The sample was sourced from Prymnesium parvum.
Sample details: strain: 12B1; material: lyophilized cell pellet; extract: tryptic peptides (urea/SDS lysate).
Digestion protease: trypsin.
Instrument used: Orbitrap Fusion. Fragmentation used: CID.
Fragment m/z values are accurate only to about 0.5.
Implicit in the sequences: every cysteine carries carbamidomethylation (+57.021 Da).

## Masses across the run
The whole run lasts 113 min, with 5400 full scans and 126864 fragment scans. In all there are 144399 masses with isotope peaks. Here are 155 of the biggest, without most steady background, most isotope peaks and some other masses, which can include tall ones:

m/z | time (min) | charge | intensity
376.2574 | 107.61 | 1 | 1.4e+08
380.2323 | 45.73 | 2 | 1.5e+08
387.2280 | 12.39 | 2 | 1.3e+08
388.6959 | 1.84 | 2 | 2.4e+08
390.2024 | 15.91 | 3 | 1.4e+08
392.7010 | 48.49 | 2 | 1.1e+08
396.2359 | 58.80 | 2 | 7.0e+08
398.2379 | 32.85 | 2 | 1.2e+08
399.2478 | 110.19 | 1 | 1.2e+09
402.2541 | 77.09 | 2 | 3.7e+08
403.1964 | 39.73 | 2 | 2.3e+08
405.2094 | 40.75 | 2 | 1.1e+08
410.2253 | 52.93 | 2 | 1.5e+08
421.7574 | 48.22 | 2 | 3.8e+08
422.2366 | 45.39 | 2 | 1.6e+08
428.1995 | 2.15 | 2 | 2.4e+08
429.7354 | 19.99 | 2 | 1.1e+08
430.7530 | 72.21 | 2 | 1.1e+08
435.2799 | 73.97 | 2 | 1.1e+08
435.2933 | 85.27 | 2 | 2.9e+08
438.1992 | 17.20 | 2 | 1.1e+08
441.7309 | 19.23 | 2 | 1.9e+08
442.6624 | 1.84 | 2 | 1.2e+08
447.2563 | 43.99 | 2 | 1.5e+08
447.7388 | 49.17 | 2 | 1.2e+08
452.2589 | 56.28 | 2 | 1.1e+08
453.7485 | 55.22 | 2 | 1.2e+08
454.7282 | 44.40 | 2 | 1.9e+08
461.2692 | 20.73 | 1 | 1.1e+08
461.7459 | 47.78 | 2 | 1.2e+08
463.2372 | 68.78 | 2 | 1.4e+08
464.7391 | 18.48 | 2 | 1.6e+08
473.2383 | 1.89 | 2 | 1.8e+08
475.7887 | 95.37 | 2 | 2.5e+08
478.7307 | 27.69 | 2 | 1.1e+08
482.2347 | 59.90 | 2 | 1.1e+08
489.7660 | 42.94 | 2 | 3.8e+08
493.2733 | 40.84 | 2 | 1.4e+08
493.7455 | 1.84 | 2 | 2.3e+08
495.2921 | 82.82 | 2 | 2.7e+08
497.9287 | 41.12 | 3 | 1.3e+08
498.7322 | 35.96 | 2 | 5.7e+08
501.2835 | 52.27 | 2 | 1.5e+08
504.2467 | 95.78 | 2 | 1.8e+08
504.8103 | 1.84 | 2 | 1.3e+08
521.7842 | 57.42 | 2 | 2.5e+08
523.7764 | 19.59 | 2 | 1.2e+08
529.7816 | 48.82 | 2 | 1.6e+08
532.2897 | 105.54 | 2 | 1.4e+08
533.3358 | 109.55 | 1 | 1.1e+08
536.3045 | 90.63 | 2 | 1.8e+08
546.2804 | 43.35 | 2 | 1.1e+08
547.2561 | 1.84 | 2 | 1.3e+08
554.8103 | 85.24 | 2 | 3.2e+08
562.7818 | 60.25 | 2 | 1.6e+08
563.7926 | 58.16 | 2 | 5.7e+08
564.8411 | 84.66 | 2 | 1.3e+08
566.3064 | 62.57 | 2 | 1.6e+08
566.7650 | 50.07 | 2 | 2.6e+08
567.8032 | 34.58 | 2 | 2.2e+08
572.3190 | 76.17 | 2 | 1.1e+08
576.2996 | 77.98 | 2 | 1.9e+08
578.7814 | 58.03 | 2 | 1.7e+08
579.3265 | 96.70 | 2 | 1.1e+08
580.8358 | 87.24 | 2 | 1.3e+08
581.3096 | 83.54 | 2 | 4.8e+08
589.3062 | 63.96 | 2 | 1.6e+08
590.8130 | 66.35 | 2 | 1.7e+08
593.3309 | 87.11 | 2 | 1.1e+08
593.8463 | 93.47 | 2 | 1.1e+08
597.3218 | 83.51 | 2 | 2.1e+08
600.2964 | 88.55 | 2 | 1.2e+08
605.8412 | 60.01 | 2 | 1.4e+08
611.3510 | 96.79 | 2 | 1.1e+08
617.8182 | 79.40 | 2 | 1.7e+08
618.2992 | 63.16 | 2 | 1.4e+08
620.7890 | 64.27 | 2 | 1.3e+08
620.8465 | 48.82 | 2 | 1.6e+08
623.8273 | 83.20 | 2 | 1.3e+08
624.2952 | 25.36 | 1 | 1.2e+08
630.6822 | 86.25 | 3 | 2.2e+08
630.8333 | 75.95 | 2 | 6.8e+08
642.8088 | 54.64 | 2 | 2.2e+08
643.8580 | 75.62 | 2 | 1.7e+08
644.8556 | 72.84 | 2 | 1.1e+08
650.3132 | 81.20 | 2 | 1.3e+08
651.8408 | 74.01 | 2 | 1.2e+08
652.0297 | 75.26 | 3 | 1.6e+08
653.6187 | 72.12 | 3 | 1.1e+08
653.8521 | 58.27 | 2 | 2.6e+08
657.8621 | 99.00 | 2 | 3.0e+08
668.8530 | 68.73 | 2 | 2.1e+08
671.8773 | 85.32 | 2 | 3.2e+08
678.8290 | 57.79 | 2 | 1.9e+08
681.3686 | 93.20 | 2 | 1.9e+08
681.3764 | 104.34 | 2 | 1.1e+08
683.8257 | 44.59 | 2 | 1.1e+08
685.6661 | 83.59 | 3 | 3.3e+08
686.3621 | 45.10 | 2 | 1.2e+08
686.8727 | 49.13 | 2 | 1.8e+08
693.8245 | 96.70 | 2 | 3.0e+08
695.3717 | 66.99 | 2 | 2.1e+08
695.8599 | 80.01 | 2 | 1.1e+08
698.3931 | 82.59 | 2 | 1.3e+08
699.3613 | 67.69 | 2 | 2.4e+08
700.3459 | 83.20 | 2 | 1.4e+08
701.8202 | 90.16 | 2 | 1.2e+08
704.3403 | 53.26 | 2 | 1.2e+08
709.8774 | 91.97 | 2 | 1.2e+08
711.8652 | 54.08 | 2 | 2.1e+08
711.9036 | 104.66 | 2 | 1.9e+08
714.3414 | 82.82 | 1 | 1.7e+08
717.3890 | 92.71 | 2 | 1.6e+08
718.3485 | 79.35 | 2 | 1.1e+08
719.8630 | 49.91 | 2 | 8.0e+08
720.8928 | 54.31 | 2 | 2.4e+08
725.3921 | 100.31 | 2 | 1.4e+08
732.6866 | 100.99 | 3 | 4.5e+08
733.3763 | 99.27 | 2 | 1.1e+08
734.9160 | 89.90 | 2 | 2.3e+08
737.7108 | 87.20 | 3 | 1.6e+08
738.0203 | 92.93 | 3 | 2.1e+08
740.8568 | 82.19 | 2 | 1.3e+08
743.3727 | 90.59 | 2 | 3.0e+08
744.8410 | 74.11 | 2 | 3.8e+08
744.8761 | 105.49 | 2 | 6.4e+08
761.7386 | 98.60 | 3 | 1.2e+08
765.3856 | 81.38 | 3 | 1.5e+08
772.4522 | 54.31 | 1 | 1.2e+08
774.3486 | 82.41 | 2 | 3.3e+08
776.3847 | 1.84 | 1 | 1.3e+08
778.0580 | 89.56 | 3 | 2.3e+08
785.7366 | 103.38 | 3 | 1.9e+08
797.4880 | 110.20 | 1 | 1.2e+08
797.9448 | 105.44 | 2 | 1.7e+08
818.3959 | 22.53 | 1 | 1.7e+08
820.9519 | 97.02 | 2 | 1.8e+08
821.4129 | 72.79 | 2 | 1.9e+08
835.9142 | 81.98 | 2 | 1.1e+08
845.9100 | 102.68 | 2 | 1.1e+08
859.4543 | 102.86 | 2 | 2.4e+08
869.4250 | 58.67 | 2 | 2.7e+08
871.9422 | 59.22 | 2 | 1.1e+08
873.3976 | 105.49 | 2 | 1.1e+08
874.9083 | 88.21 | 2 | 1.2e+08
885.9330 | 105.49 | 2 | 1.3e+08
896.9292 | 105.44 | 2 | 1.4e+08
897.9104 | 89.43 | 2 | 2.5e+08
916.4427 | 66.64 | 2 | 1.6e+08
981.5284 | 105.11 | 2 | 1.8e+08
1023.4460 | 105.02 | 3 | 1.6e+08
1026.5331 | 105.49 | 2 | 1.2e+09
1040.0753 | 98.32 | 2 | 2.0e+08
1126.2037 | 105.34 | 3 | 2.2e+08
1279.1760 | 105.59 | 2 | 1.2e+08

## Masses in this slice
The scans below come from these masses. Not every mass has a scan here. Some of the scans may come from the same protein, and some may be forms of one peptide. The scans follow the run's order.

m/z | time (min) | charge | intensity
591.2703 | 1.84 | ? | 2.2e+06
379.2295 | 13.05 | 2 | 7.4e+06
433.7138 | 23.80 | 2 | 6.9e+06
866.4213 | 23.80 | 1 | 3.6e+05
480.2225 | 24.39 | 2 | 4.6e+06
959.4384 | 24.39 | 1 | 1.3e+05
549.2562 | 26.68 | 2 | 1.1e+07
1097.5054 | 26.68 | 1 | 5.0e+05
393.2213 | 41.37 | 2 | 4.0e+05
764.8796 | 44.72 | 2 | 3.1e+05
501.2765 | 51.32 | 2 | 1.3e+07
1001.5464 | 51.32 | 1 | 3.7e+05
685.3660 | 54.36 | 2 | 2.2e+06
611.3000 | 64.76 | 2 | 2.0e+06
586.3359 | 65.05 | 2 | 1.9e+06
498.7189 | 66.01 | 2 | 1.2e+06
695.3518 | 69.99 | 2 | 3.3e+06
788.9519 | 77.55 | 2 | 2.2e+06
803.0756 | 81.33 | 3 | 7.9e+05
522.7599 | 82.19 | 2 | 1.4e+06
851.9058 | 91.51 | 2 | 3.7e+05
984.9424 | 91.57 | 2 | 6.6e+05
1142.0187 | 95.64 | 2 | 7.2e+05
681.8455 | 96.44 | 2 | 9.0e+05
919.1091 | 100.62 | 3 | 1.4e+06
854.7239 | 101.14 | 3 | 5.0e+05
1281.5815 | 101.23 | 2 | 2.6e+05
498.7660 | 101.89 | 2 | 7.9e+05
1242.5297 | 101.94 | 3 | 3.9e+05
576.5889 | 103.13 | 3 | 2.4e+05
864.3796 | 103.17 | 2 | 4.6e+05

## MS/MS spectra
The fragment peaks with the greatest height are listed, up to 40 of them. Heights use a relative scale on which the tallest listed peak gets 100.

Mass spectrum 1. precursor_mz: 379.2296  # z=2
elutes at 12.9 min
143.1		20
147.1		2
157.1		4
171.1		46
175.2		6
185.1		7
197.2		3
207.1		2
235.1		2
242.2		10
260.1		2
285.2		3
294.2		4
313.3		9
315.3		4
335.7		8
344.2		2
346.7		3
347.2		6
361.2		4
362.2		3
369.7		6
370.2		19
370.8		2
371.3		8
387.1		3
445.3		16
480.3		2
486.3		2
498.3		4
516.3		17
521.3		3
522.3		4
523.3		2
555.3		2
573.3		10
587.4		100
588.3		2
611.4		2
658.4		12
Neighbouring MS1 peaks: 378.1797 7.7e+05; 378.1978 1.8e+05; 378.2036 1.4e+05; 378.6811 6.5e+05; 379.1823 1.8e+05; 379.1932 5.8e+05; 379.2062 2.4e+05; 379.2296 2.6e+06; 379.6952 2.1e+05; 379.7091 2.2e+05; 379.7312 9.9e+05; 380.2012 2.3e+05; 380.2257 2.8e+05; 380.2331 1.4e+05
Candidates:
#1 VAAAGQIK | 99%
Ions assigned:
mz,ion
587.4,y6
171.1,b2
143.1,a2
516.3,y5
445.3,y4
658.4,y7
242.2,b3
313.3,b4
294.2,y6^2+
498.3,b6
611.4,b7
147.1,y1
260.1,y2
588.3,y6 isotope
480.3,b6-H2O

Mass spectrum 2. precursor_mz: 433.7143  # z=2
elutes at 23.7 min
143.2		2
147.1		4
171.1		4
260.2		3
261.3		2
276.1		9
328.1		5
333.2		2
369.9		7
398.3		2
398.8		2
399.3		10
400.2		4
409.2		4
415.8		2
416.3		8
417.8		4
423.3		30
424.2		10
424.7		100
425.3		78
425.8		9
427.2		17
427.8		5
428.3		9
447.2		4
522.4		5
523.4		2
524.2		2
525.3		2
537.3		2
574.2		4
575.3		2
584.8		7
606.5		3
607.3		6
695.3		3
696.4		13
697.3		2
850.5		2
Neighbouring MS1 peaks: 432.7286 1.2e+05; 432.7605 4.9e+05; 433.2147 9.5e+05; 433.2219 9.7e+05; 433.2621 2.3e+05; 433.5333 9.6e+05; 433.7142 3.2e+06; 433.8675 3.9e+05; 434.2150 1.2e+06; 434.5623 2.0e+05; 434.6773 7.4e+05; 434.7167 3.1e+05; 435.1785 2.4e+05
Candidates:
#1 QSEVFEK | 99%
Ions assigned:
mz,ion
424.7,parent-H2O^2+
423.3,y3
427.2,b4-NH3
424.2,y3 isotope
276.1,y2
416.3,a4
369.9,y6^2+
328.1,b3-NH3
522.4,y4
147.1,y1
574.2,b5-NH3
523.4,y4 isotope

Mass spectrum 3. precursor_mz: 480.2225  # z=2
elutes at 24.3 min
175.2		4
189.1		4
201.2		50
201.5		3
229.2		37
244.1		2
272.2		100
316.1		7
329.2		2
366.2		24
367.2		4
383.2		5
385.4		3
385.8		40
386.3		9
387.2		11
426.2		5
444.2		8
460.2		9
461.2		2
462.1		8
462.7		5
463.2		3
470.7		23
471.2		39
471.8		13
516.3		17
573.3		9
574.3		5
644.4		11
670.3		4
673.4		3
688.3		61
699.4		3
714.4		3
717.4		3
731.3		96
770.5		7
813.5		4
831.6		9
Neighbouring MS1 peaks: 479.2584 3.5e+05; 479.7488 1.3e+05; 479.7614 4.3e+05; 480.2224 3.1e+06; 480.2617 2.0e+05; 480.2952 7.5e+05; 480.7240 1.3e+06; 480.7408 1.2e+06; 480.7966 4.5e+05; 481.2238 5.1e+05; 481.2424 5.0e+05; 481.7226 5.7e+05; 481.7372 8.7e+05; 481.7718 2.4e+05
Candidates:
#1 DISQEDPR | 99%
Ions assigned:
mz,ion
272.2,y2
731.3,y6
688.3,b6
201.2,a2
471.2,parent-H2O^2+
229.2,b2
366.2,y6^2+
516.3,y4
387.2,y3
644.4,y5
573.3,b5
444.2,b4
316.1,b3
426.2,b4-H2O
670.3,b6-H2O
175.2,y1
714.4,y6-NH3

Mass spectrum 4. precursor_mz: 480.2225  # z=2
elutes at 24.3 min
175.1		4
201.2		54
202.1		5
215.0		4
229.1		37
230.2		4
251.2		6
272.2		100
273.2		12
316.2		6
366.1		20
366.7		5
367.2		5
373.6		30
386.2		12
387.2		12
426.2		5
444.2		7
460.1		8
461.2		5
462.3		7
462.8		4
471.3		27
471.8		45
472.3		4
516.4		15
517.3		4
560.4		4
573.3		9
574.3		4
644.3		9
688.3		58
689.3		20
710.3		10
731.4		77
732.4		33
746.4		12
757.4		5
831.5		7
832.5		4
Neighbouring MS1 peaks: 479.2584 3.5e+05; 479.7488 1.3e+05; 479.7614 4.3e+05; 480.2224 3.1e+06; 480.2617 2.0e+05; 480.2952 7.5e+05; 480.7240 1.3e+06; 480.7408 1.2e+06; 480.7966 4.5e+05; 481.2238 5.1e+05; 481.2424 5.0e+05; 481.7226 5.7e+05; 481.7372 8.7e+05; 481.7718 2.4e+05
Same precursor as scan 3 and at about the same time. Recurring here: scan 3's b6, y1, y2, y3, y4, y5, y6 and y6^2+.
Candidates:
#1 DISQEDPR | 99%
Ions assigned:
mz,ion
272.2,y2
731.4,y6
688.3,b6
201.2,a2
229.1,b2
732.4,y6 isotope
471.3,parent-H2O^2+
689.3,b6 isotope
366.1,y6^2+
516.4,y4
387.2,y3
644.3,y5
573.3,b5
444.2,b4
316.2,b3
757.4,a7
426.2,b4-H2O
574.3,b5 isotope
517.3,y4 isotope
175.1,y1

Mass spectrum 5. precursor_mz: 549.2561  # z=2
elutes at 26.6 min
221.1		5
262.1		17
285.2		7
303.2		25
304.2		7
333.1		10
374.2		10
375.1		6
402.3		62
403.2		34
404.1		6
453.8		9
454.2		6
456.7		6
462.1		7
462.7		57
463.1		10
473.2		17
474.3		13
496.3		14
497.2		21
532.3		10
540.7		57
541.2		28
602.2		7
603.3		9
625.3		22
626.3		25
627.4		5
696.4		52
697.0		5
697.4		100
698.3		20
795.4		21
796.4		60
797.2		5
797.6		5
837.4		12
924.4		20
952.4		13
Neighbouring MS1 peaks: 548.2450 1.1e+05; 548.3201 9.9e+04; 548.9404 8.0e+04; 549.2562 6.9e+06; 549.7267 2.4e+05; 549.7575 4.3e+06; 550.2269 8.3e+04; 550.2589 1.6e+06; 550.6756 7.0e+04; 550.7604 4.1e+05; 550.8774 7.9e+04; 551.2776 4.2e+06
Candidates:
#1 SSQVAEYADK | 99%
Ions assigned:
mz,ion
402.3,b4
540.7,parent-H2O^2+
696.4,y6
303.2,b3
625.3,y5
795.4,y7
473.2,b5
262.1,y2
496.3,y4
374.2,a4
333.1,y3
602.2,b6
462.1,y8^2+
285.2,b3-H2O

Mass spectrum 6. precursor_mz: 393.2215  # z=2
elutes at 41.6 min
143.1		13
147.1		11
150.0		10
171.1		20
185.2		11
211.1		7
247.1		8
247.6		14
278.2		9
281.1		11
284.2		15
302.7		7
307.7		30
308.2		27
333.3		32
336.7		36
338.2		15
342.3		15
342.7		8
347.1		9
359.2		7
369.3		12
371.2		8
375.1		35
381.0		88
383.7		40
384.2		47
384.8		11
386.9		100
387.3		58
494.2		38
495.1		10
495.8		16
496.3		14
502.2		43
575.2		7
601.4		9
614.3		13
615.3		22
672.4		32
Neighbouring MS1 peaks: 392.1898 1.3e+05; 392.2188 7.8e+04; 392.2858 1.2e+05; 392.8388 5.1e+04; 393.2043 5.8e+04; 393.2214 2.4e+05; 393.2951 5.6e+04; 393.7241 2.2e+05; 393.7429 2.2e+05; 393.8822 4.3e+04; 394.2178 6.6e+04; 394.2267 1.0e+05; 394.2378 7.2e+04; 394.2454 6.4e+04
Candidates:
#1 IGIPEEK | 85%
#2 LGIPEEK | 10%
Ions assigned under the best match:
mz,ion
384.2,parent-H2O^2+
502.2,y4
336.7,y6^2+
672.4,y6
308.2,y5^2+
615.3,y5
171.1,b2
284.2,b3
143.1,a2
147.1,y1

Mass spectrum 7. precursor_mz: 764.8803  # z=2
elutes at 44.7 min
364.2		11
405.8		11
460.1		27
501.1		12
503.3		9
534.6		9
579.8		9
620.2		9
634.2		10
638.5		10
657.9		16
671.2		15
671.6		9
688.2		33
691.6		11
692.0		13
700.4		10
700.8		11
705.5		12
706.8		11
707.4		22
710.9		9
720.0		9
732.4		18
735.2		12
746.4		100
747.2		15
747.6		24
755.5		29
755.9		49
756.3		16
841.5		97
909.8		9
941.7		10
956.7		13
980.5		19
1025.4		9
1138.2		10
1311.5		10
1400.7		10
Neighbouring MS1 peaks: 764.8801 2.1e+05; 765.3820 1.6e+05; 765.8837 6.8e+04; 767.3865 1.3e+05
Compared with scan 3, the neutral mass is about 569.32 Da heavier. The peaks in common include that scan's b6. Shifted by that mass: scan 3's y2 to 841.5 (y8 here), y3 to 956.7 (y9 here).
Candidates:
#1 DISQEDPREVAAAK | 90%
Ions assigned:
mz,ion
841.5,y8
755.9,parent-H2O^2+
688.2,b6
707.4,y13^2+
671.2,b6-NH3
692.0,b13^2+
956.7,y9
941.7,b8
1311.5,b12

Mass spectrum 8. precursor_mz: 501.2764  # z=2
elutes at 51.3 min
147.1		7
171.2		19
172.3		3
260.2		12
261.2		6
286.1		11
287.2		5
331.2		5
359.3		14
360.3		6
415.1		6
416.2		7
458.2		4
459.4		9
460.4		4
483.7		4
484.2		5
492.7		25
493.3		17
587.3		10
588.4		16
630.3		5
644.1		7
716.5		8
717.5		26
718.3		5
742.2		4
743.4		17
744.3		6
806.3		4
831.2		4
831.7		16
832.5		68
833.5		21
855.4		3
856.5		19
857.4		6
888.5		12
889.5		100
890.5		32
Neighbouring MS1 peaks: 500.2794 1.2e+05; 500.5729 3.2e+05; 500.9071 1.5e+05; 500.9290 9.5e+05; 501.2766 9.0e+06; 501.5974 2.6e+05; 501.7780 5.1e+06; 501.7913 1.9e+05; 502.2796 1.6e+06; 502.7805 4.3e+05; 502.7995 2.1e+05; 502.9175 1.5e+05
Candidates:
#1 IGDEEVVIK | 99%
Ions assigned:
mz,ion
171.2,b2
359.3,y3
260.2,y2
888.5,y8
286.1,b3
587.3,y5
716.5,y6
416.2,y7^2+
147.1,y1
415.1,b4
458.2,y4
742.2,b7
855.4,b8

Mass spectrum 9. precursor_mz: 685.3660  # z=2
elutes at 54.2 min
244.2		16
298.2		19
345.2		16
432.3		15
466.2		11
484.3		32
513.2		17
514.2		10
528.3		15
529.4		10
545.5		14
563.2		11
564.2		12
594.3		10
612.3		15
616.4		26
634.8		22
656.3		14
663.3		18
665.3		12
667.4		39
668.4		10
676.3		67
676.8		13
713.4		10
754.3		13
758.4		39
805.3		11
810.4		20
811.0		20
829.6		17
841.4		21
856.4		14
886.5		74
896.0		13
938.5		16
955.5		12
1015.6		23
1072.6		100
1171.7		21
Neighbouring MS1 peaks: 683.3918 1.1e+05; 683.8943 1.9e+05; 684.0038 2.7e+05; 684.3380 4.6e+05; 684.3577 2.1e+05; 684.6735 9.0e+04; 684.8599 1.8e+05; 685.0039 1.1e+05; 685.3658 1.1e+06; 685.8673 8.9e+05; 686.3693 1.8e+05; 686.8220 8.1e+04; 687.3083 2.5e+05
Candidates:
#1 TPVGEGAAAAISTPK | 99%
Ions assigned:
mz,ion
1072.6,y12
886.5,y10
676.3,parent-H2O^2+
758.4,y8
484.3,b5
616.4,y6
1015.6,y11
1171.7,y13
298.2,b3
513.2,a6
829.6,y9
345.2,y3
938.5,b11
244.2,y2
432.3,y4
528.3,y5-NH3
612.3,b7
545.5,y5
754.3,b9
466.2,b5-H2O
594.3,b7-H2O

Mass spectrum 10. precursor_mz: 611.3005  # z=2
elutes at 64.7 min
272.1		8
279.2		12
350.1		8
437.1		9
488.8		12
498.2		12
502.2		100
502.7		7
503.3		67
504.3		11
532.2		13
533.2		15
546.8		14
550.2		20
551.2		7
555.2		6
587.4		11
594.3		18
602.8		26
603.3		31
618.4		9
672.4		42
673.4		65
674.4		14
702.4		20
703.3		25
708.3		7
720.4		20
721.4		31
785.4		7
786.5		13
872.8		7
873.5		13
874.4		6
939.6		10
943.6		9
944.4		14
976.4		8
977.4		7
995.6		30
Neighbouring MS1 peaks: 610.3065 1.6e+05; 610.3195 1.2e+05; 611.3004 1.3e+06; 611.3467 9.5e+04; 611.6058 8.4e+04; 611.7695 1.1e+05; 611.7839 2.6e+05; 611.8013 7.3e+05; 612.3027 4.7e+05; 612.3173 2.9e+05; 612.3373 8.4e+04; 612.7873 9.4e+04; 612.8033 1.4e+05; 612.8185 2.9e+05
Against scan 6, the neutral mass is about 436.16 Da heavier. The peaks in common include that scan's y4 and y6. Shifted by that mass: that scan's b3 to 720.4 (b7 here).
Candidates:
#1 YDASIGIPEEK | 99%
Ions assigned:
mz,ion
502.2,y4
672.4,y6
603.3,parent-NH3^2+
550.2,b5
702.4,b7-H2O
720.4,b7
532.2,b5-H2O
279.2,b2
943.6,y9
437.1,b4
350.1,b3
551.2,b5 isotope
785.4,y7

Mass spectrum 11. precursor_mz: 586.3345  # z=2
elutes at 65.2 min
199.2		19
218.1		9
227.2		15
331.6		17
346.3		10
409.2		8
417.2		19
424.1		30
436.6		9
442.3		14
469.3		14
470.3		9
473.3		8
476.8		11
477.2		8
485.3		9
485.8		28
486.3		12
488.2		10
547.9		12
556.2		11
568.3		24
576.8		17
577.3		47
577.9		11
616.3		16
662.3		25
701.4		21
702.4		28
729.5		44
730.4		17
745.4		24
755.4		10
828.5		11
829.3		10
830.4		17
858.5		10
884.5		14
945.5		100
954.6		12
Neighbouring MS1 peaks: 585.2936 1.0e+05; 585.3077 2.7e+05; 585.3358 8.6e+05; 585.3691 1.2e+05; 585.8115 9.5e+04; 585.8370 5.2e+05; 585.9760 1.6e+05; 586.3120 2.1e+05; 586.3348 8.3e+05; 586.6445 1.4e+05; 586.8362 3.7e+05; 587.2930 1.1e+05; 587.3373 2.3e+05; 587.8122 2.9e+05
Candidates:
#1 LISLEQAAQAK | 99%
Ions assigned:
mz,ion
945.5,y9
577.3,parent-H2O^2+
745.4,y7
199.2,a2
417.2,y4
616.3,y6
227.2,b2
954.6,b9
556.2,b5
488.2,y5
755.4,b7
346.3,y3
858.5,y8
218.1,y2
473.3,y9^2+
409.2,b4-H2O

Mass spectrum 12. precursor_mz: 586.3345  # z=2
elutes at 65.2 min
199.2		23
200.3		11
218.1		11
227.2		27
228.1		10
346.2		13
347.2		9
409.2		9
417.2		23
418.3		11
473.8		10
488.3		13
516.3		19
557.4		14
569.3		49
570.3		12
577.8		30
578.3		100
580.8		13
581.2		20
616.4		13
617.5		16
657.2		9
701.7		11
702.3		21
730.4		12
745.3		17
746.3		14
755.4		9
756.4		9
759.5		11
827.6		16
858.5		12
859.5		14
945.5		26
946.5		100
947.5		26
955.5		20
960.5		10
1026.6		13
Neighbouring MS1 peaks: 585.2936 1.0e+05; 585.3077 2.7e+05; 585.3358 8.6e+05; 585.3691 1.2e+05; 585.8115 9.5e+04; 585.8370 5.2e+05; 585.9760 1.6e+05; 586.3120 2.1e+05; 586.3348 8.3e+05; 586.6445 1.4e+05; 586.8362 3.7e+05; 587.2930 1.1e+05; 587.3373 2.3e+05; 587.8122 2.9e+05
Same precursor as scan 11 and at about the same time. Shared peaks include that scan's y2, y3, y4, y5, y6, y7, y8 and y9.
Candidates:
#1 LISLEQAAQAK | 99%
Ions assigned:
mz,ion
578.3,parent-NH3^2+
577.8,parent-H2O^2+
227.2,b2
945.5,y9
199.2,a2
417.2,y4
745.3,y7
616.4,y6
488.3,y5
346.2,y3
858.5,y8
218.1,y2
755.4,b7

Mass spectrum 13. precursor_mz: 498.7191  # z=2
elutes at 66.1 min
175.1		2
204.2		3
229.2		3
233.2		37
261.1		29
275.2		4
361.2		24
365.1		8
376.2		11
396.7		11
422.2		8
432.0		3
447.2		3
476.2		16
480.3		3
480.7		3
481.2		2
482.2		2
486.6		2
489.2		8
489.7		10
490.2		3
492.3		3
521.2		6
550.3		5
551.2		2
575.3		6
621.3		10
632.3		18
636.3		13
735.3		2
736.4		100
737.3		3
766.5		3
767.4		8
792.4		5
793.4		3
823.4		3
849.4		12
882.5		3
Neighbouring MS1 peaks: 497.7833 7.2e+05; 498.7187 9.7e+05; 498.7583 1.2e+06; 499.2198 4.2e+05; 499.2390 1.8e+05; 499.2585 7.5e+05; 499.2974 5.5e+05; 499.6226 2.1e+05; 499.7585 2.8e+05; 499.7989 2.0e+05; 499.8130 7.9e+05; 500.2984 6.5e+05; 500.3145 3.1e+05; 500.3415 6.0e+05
Candidates:
#1 FGCGVDWR | 99%
Ions assigned:
mz,ion
361.2,y2
632.3,y5
476.2,y3
636.3,b6
849.4,y7
396.7,y6^2+
489.7,parent-H2O^2+
365.1,b3
422.2,b4
521.2,b5
575.3,y4
792.4,y6
793.4,y6 isotope
175.1,y1

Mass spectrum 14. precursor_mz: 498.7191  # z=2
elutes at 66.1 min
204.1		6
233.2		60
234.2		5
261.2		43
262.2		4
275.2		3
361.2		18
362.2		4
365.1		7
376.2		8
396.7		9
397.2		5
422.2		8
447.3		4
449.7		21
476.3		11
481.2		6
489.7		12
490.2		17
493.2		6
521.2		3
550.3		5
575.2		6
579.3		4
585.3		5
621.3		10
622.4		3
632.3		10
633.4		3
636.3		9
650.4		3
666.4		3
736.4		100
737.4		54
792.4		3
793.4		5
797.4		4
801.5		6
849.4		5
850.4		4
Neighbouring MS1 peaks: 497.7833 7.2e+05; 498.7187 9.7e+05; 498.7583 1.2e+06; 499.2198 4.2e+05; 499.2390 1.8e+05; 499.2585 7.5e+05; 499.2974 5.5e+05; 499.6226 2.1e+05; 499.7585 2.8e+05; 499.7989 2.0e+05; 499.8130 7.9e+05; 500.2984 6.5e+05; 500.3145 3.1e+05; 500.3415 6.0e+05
The same precursor as scan 13 and at about the same time. Recurring here: that scan's b6, y2, y3, y4, y5, y6, y6^2+ and y7.
Candidates:
#1 FGCGVDWR | 99%
Ions assigned:
mz,ion
361.2,y2
489.7,parent-H2O^2+
476.3,y3
632.3,y5
636.3,b6
396.7,y6^2+
422.2,b4
365.1,b3
575.2,y4
849.4,y7
362.2,y2 isotope
850.4,y7 isotope
521.2,b5
792.4,y6
633.4,y5 isotope

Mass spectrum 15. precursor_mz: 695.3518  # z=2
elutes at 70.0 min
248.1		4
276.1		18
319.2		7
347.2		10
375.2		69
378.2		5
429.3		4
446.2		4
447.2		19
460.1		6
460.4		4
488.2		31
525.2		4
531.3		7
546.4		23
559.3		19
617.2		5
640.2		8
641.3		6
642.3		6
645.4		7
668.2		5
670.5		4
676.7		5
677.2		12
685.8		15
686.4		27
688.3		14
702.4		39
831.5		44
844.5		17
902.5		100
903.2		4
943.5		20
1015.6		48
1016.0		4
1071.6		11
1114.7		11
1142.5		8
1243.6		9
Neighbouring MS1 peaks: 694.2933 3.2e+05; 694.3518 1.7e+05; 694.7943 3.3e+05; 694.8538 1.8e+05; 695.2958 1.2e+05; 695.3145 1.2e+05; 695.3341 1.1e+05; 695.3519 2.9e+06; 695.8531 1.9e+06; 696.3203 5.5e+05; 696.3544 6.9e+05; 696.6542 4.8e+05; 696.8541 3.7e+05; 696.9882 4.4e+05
Candidates:
#1 CDVIAEGVVQATK | 99%
Ions assigned:
mz,ion
902.5,y9
375.2,b3
1015.6,y10
831.5,y8
702.4,y7
488.2,b4
686.4,parent-H2O^2+
546.4,y5
943.5,b9
447.2,y4
559.3,b5
276.1,b2
844.5,b8
688.3,b6
1071.6,b10
1114.7,y11
347.2,a3
1243.6,b12
1142.5,b11
645.4,y6
319.2,y3
531.3,a5
460.1,a4
429.3,y4-H2O

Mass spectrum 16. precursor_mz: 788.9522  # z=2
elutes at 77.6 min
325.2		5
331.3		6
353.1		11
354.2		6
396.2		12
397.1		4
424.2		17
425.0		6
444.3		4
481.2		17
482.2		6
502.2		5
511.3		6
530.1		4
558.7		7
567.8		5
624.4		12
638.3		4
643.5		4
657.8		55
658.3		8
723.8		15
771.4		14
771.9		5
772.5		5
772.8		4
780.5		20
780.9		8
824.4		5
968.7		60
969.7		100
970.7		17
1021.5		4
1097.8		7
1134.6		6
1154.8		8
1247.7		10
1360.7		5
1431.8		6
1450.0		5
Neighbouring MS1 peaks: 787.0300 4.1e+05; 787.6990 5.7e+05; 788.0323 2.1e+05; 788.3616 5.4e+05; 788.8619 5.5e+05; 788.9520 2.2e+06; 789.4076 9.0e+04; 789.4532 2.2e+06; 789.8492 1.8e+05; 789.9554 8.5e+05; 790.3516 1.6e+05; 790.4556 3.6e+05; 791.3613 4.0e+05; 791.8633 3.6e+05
Candidates:
#1 [Gln->pyro-Glu]-QSGPAGKPVNTLLLAK | 99%
Ions assigned:
mz,ion
968.7,y9
481.2,b6
424.2,b5
396.2,a5
353.1,b4
780.9,parent-NH3^2+
331.3,y3
482.2,b6 isotope
1360.7,y14-H2O
325.2,a4
444.3,y4

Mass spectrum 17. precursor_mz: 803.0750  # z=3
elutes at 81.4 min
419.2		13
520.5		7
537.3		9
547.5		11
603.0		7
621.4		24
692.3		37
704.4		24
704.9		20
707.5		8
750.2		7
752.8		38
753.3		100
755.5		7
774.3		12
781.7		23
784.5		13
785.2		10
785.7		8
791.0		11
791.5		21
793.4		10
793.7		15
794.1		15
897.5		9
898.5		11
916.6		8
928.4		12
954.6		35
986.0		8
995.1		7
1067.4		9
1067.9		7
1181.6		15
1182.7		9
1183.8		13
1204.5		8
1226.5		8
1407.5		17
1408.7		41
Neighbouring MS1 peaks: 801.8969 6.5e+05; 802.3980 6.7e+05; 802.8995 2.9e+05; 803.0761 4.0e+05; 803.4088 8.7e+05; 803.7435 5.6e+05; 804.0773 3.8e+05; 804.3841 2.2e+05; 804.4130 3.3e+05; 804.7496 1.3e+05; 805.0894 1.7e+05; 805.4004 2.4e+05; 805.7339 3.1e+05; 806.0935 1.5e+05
Candidates:
#1 GPTESSTKPNQVNLYVATTFPR | 90%
Ions assigned:
mz,ion
1408.7,y12
752.8,y13-H2O^2+
692.3,y6
954.6,y8
621.4,y5
791.5,y7
704.9,y12^2+
1181.6,y10
419.2,y3
1067.4,y9 or y19-H2O^2+
1182.7,y10 isotope
986.0,b19-H2O^2+
1226.5,b12
995.1,b19^2+

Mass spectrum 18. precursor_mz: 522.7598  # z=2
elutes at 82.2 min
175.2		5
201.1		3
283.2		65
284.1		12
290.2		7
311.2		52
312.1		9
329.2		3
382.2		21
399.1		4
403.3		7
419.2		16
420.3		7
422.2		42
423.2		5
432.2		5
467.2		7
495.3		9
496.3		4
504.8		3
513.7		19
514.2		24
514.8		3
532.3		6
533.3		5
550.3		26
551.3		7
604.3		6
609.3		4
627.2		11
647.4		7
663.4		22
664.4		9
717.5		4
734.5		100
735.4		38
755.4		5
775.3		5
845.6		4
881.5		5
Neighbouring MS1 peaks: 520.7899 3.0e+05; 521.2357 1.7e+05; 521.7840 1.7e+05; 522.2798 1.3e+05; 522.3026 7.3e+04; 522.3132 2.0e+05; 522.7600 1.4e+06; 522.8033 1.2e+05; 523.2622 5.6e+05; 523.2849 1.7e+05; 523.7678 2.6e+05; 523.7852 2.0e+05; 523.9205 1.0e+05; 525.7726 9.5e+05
Candidates:
#1 YFAIM[Oxidation]LDR | 99%
Ions assigned:
mz,ion
734.5,y6
283.2,a2
311.2,b2
735.4,y6 isotope
550.3,y4
663.4,y5
382.2,b3
513.7,parent-H2O^2+
495.3,b4
664.4,y5 isotope
403.3,y3
290.2,y2
551.3,y4 isotope
532.3,y4-H2O
881.5,y7
755.4,b6
175.2,y1
496.3,b4 isotope
717.5,y6-NH3

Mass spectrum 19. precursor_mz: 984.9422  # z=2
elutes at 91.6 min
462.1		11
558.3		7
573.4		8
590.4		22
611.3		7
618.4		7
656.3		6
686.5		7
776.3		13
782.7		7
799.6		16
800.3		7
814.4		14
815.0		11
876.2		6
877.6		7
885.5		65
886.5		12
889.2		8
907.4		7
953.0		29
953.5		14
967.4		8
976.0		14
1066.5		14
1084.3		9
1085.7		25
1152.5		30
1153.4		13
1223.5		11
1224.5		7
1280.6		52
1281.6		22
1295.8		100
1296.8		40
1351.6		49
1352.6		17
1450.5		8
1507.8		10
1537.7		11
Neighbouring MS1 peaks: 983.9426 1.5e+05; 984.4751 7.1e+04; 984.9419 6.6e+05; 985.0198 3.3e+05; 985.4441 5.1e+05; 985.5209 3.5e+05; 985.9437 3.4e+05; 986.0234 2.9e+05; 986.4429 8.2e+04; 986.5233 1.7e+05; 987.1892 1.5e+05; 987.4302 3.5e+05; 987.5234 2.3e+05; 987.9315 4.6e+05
Candidates:
#1 GNFISVAGACDTWGADATR | 99%
Ions assigned:
mz,ion
1280.6,y12
1351.6,y13
1152.5,y10
1281.6,y12 isotope
590.4,y6 or a6
1352.6,y13 isotope
799.6,b9-H2O
976.0,parent-H2O^2+
1153.4,y10 isotope
776.3,y7
462.1,y4
1223.5,y11
1537.7,y15
1507.8,b15
573.4,y6-NH3
618.4,b6
1224.5,y11 isotope
877.6,y8

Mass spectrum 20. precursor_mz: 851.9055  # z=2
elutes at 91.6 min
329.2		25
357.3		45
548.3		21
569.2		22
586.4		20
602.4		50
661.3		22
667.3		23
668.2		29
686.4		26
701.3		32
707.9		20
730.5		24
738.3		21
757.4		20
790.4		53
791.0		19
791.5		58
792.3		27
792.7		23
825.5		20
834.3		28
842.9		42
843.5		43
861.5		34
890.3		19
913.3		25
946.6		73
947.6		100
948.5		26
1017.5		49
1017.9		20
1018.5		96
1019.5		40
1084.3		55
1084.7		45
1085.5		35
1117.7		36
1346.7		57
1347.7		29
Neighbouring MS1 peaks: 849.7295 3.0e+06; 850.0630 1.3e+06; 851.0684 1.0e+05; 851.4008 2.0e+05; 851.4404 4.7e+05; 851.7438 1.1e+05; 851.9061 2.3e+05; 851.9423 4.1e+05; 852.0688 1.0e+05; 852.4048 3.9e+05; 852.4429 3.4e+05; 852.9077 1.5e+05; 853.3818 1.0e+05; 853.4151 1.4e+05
Candidates:
#1 LYDQVYEGCAFPLK | 60%
Ions assigned:
mz,ion
1346.7,b11
1084.3,y9
602.4,b5-NH3
357.3,y3
842.9,parent-H2O^2+
1347.7,b11 isotope

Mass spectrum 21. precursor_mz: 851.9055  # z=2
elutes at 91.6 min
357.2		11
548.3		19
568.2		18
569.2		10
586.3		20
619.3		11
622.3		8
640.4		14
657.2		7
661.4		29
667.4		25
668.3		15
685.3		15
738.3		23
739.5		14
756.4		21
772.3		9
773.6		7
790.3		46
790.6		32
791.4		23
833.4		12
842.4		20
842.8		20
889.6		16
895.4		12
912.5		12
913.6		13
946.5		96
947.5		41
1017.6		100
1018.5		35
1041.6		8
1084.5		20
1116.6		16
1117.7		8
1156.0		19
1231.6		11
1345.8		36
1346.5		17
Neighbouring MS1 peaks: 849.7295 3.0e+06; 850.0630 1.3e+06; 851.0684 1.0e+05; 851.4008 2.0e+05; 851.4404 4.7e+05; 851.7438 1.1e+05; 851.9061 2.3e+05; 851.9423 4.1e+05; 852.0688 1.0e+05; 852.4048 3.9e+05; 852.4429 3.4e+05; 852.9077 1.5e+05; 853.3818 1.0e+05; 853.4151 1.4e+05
Candidates:
#1 LYDQVYEGCAFPLK | 45%
#2 DAAQAEAVAMREEVGR | 15%
Ions assigned under the best match:
mz,ion
842.8,parent-H2O^2+
1084.5,y9
1346.5,b11
619.3,b5
357.2,y3

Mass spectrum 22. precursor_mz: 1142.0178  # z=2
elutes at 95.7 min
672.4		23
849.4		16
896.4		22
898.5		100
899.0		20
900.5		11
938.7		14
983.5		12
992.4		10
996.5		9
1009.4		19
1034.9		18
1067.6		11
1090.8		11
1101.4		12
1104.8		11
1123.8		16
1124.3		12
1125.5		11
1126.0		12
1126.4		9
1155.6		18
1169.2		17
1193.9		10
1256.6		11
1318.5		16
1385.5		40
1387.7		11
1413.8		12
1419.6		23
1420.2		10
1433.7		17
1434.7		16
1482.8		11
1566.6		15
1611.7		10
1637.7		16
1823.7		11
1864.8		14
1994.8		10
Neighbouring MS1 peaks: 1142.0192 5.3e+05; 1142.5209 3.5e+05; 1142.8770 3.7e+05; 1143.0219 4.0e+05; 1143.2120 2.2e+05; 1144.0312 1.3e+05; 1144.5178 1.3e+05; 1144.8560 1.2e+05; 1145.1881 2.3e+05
Candidates:
#1 LCADGEAFTYQEPEGPVFPR | 99%
Ions assigned:
mz,ion
898.5,y8
1385.5,b12
672.4,y6
1419.6,y12
1009.4,y9-H2O
1155.6,y10
1637.7,y14
1318.5,y11
1566.6,y13
1864.8,b17
1256.6,b11
1482.8,b13
1823.7,y16
1611.7,b14
1994.8,b18-NH3
996.5,y18-H2O^2+

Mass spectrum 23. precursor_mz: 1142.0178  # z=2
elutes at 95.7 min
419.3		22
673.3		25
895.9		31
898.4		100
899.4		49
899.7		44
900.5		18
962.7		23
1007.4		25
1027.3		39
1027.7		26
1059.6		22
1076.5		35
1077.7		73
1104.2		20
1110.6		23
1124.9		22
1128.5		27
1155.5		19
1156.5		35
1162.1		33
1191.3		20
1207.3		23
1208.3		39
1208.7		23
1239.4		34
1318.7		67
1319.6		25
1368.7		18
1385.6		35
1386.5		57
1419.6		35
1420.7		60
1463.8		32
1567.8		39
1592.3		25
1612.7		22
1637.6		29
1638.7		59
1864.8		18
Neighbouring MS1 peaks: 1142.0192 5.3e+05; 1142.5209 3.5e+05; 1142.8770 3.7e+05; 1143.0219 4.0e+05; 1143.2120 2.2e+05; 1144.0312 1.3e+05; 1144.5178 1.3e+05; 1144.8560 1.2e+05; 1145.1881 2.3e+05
The same precursor as scan 22 and at about the same time. The peaks in common include scan 22's b12, b17, y8, y10, y11, y12 and y14.
Candidates:
#1 LCADGEAFTYQEPEGPVFPR | 90%
Ions assigned:
mz,ion
898.4,y8
1318.7,y11
899.4,y8 isotope
1027.3,y9
1385.6,b12
1419.6,y12
1637.6,y14
1128.5,b10
1319.6,y11 isotope
1110.6,b10-H2O
419.3,y3
1155.5,y10
1368.7,b12-NH3
1864.8,b17

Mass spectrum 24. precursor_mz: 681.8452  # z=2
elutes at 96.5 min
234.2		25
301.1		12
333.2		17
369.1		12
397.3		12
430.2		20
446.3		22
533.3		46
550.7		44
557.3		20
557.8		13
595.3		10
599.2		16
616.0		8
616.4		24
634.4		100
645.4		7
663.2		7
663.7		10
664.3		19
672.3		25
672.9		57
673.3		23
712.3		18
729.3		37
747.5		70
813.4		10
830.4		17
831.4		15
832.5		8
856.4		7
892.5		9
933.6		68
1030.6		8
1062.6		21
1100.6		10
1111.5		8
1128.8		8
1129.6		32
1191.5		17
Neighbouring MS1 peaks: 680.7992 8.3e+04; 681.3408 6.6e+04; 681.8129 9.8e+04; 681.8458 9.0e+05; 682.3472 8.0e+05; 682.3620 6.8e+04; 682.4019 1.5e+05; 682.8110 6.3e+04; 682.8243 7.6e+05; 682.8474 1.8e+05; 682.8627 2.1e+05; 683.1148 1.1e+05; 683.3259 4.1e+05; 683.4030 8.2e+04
Candidates:
#1 GNEEWITSLVSK | 99%
Ions assigned:
mz,ion
634.4,y6
747.5,y7
933.6,y8
672.9,parent-H2O^2+
533.3,y5
729.3,b6
1129.6,b10
234.2,y2
616.4,y6-H2O or b5
446.3,y4
1062.6,y9
430.2,b4
712.3,b6-NH3
1191.5,y10
333.2,y3
830.4,b7
599.2,b5-NH3
301.1,b3
813.4,b7-NH3
1030.6,b9
1111.5,b10-H2O

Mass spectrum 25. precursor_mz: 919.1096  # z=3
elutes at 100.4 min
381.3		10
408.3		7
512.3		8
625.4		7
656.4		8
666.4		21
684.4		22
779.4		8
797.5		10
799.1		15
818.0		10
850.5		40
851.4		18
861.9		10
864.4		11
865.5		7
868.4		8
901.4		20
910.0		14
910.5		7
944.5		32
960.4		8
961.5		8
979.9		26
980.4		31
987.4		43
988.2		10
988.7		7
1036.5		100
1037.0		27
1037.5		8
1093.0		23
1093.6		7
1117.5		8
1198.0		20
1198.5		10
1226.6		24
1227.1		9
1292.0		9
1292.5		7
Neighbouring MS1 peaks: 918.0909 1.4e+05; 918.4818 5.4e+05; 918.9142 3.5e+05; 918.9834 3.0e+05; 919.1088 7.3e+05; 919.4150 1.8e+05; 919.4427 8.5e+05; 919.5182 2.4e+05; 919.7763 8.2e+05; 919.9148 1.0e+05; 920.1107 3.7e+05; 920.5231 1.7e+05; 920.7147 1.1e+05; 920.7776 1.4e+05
Candidates:
#1 ATMGPLIIACSEGGTSIEDLAASHPEK | 90%
Ions assigned:
mz,ion
1036.5,y20^2+
850.5,b9-H2O
944.5,y18^2+
980.4,y19^2+
1093.0,y21^2+
684.4,b7
666.4,b7-H2O
1198.0,y23^2+
851.4,b9-H2O isotope
799.1,y23^3+
864.4,y17^2+
861.9,y25^3+
797.5,b8
1227.1,y24^2+
1292.0,y25^2+
779.4,b8-H2O
656.4,a7
868.4,b9

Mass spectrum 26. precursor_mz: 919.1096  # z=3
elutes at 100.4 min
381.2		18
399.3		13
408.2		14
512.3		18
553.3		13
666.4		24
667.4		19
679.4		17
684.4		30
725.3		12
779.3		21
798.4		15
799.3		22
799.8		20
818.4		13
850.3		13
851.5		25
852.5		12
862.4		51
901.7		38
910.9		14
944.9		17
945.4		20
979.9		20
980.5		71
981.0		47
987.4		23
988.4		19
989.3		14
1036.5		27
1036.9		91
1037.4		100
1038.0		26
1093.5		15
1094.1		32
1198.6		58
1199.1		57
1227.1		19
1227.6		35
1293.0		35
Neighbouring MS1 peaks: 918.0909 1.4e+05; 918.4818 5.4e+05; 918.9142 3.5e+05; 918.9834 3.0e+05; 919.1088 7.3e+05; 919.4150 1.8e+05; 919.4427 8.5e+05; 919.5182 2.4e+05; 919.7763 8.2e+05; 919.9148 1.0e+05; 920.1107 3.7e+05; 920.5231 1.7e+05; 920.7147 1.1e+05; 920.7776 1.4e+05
Same precursor as scan 25 and at about the same time. Shared peaks include scan 25's b7, y18^2+, y20^2+, y21^2+ and y23^3+.
Candidates:
#1 ATMGPLIIACSEGGTSIEDLAASHPEK | 60%
Ions assigned:
mz,ion
1036.9,y20^2+
684.4,b7
666.4,b7-H2O
799.3,y23^3+
779.3,b8-H2O
979.9,y19^2+
944.9,y18^2+
1093.5,y21^2+
553.3,b6-H2O
818.4,y24^3+

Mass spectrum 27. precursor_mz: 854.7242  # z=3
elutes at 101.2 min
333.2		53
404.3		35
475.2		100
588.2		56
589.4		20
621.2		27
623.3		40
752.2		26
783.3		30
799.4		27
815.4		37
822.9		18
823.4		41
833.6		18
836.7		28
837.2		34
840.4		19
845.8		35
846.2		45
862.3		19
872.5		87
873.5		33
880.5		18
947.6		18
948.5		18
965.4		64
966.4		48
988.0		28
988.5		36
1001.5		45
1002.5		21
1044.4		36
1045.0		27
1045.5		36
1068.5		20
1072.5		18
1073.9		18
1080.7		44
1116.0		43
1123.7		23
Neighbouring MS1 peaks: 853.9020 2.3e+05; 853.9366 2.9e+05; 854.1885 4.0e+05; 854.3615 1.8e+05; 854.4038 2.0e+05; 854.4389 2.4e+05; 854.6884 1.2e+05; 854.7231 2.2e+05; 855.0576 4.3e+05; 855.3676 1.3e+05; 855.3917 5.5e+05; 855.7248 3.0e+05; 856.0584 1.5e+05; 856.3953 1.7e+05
Candidates:
#1 DCTM[Oxidation]VEVNPLAEDAEGNLIAADAK | 90%
Ions assigned:
mz,ion
475.2,y5
872.5,y9
965.4,b8
588.2,y6
333.2,y3
966.4,b8 isotope
1001.5,y10
846.2,b15^2+
1116.0,b21^2+
623.3,b5
815.4,y8
1044.4,b19^2+ or b9-H2O
404.3,y4
873.5,y9 isotope
836.7,b15-H2O^2+
988.0,b18^2+
799.4,y16^2+
752.2,b6
1002.5,y10 isotope
589.4,y6 isotope
1072.5,y11

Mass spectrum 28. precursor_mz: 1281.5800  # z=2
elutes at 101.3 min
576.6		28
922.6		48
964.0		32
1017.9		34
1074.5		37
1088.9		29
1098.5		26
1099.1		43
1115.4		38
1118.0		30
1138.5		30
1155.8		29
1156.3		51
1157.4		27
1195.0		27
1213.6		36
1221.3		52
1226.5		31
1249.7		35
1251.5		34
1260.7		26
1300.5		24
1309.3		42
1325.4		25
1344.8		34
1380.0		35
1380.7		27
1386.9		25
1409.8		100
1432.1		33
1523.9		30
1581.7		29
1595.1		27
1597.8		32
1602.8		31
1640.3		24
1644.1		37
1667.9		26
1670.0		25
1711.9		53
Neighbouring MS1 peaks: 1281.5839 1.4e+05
Candidates:
#1 DCTM[Oxidation]VEVNPLAEDAEGNLIAADAK | 60%
Ions assigned:
mz,ion
1711.9,y17
1597.8,y16

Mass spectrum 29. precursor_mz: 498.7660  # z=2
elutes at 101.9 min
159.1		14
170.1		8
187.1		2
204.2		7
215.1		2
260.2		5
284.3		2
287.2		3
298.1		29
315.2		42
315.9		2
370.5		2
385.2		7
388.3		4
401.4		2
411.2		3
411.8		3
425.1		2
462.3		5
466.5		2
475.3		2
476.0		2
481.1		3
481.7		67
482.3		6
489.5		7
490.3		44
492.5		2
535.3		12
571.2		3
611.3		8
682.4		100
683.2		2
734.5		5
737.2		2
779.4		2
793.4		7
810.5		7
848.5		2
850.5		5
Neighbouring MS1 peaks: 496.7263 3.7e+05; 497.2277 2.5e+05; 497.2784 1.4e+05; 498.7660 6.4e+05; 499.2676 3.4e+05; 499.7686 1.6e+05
Candidates:
#1 WQFFQLK | 99%
Ions assigned:
mz,ion
682.4,y5
490.3,parent-H2O^2+
315.2,b2
298.1,b2-NH3
535.3,y4
810.5,y6
793.4,y6-NH3
462.3,b3
850.5,b6
260.2,y2
388.3,y3
287.2,a2

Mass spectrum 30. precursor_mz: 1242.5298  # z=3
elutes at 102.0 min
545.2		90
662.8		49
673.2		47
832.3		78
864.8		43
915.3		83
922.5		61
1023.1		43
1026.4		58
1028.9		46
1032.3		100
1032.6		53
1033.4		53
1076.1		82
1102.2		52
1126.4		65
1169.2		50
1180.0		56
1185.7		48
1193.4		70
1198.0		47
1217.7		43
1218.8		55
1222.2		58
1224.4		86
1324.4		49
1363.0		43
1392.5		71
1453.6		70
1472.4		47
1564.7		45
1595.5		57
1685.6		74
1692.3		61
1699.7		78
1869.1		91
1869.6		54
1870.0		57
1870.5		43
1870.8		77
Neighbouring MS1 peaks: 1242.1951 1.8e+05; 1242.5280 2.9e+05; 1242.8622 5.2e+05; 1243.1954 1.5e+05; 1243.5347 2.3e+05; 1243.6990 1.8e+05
Candidates:
#1 GIALGNACWGGDAHSVQCNGPNEEQNDMDLFYGK isolated at M+1 | 60%
Ions assigned:
mz,ion
1699.7,y14
1870.8,y16
1685.6,y30^2+
1185.7,y32^3+
1564.7,y27^2+
1363.0,y24^2+

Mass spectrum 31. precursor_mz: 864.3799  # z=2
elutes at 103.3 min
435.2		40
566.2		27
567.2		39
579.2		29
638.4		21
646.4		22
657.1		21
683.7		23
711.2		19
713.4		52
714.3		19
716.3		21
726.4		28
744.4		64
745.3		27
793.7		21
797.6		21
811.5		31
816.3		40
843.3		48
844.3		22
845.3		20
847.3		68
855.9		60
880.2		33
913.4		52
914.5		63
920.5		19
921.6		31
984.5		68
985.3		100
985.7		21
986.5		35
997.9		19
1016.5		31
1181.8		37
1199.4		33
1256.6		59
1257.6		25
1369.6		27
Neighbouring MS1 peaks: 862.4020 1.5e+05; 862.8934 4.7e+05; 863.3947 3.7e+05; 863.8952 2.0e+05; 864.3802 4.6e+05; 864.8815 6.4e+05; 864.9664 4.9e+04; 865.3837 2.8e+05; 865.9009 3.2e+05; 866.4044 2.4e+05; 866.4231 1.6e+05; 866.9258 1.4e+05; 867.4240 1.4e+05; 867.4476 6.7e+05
Candidates:
#1 TEELGDVAAEFMCQK | 90%
Ions assigned:
mz,ion
984.5,y8
744.4,b7
913.4,y7
713.4,y5
435.2,y3
726.4,b7-H2O
566.2,y4
745.3,b7 isotope
714.3,y5 isotope

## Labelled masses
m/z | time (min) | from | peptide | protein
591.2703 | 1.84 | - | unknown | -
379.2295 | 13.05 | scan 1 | VAAAGQIK | Succinate--CoA ligase [ADP-forming] subunit beta, mitochondrial (A0AB34IL53)
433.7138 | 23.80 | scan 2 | QSEVFEK | Succinate--CoA ligase [ADP-forming] subunit beta, mitochondrial (A0AB34IL53)
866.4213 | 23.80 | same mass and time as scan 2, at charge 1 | QSEVFEK | Succinate--CoA ligase [ADP-forming] subunit beta, mitochondrial (A0AB34IL53)
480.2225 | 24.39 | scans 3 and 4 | DISQEDPR | Succinate--CoA ligase [ADP-forming] subunit beta, mitochondrial (A0AB34IL53)
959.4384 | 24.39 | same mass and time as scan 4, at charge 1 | DISQEDPR | Succinate--CoA ligase [ADP-forming] subunit beta, mitochondrial (A0AB34IL53)
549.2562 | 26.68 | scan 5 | SSQVAEYADK | Succinate--CoA ligase [ADP-forming] subunit beta, mitochondrial (A0AB34IL53)
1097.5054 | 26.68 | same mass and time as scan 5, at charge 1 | SSQVAEYADK | Succinate--CoA ligase [ADP-forming] subunit beta, mitochondrial (A0AB34IL53)
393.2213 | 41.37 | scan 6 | IGIPEEK | leucine--tRNA ligase (A0AB34K324)
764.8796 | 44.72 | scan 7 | DISQEDPREVAAAK | Succinate--CoA ligase [ADP-forming] subunit beta, mitochondrial (A0AB34IL53)
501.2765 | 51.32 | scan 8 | IGDEEVVIK | Succinate--CoA ligase [ADP-forming] subunit beta, mitochondrial (A0AB34IL53)
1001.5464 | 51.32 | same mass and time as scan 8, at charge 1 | IGDEEVVIK | Succinate--CoA ligase [ADP-forming] subunit beta, mitochondrial (A0AB34IL53)
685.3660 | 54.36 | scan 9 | TPVGEGAAAAISTPK | leucine--tRNA ligase (A0AB34K324)
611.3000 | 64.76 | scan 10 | YDASIGIPEEK | leucine--tRNA ligase (A0AB34K324)
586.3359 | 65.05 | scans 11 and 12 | LISLEQAAQAK | leucine--tRNA ligase (A0AB34K324)
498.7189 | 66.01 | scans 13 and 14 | FGCGVDWR | leucine--tRNA ligase (A0AB34K324)
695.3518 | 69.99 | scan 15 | CDVIAEGVVQATK | Succinate--CoA ligase [ADP-forming] subunit beta, mitochondrial (A0AB34IL53)
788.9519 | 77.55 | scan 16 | [Gln->pyro-Glu]-QSGPAGKPVNTLLLAK | Succinate--CoA ligase [ADP-forming] subunit beta, mitochondrial (A0AB34IL53)
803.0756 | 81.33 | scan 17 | GPTESSTKPNQVNLYVATTFPR | leucine--tRNA ligase (A0AB34K324)
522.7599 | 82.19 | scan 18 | YFAIM[Oxidation]LDR | Succinate--CoA ligase [ADP-forming] subunit beta, mitochondrial (A0AB34IL53)
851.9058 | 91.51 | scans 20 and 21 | LYDQVYEGCAFPLK (uncertain) | Carboxypeptidase (A0AB34IB64), if the peptide is right
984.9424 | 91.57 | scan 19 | GNFISVAGACDTWGADATR | leucine--tRNA ligase (A0AB34K324)
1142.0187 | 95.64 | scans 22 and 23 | LCADGEAFTYQEPEGPVFPR | leucine--tRNA ligase (A0AB34K324)
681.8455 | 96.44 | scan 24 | GNEEWITSLVSK | Carboxypeptidase (A0AB34IB64)
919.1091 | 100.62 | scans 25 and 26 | ATMGPLIIACSEGGTSIEDLAASHPEK | Succinate--CoA ligase [ADP-forming] subunit beta, mitochondrial (A0AB34IL53)
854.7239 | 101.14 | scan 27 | DCTM[Oxidation]VEVNPLAEDAEGNLIAADAK | Succinate--CoA ligase [ADP-forming] subunit beta, mitochondrial (A0AB34IL53)
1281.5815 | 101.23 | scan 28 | DCTM[Oxidation]VEVNPLAEDAEGNLIAADAK (uncertain) | Succinate--CoA ligase [ADP-forming] subunit beta, mitochondrial (A0AB34IL53), if the peptide is right
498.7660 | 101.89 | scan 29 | WQFFQLK | leucine--tRNA ligase (A0AB34K324)
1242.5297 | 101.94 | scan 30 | GIALGNACWGGDAHSVQCNGPNEEQNDMDLFYGK isolated at M+1 (uncertain) | Carboxypeptidase (A0AB34IB64), if the peptide is right
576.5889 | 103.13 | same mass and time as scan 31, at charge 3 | TEELGDVAAEFMCQK | leucine--tRNA ligase (A0AB34K324)
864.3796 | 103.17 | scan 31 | TEELGDVAAEFMCQK | leucine--tRNA ligase (A0AB34K324)

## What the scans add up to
- Scans 1, 2, 3, 4, 5, 7, 8, 15, 16, 18, 25 and 27: 11 peptides of Succinate--CoA ligase [ADP-forming] subunit beta, mitochondrial (AB1Y20_012621, A0AB34IL53). These scans cover residues 56-64, 90-99, 109-124, 133-167, 198-205, 215-238, 249-255, 257-270 and 348-360 of its 408 residues. Scans 26 and 28 may belong here too.
- Scans 6, 9, 10, 11, 12, 13, 14, 17, 19, 22, 23, 29 and 31: 10 peptides of leucine--tRNA ligase (AB1Y20_009959, A0AB34K324). These scans cover residues 14-24, 296-303, 321-327, 537-551, 601-620, 749-759, 827-845, 1034-1055 and 1182-1196 of its 1244 residues.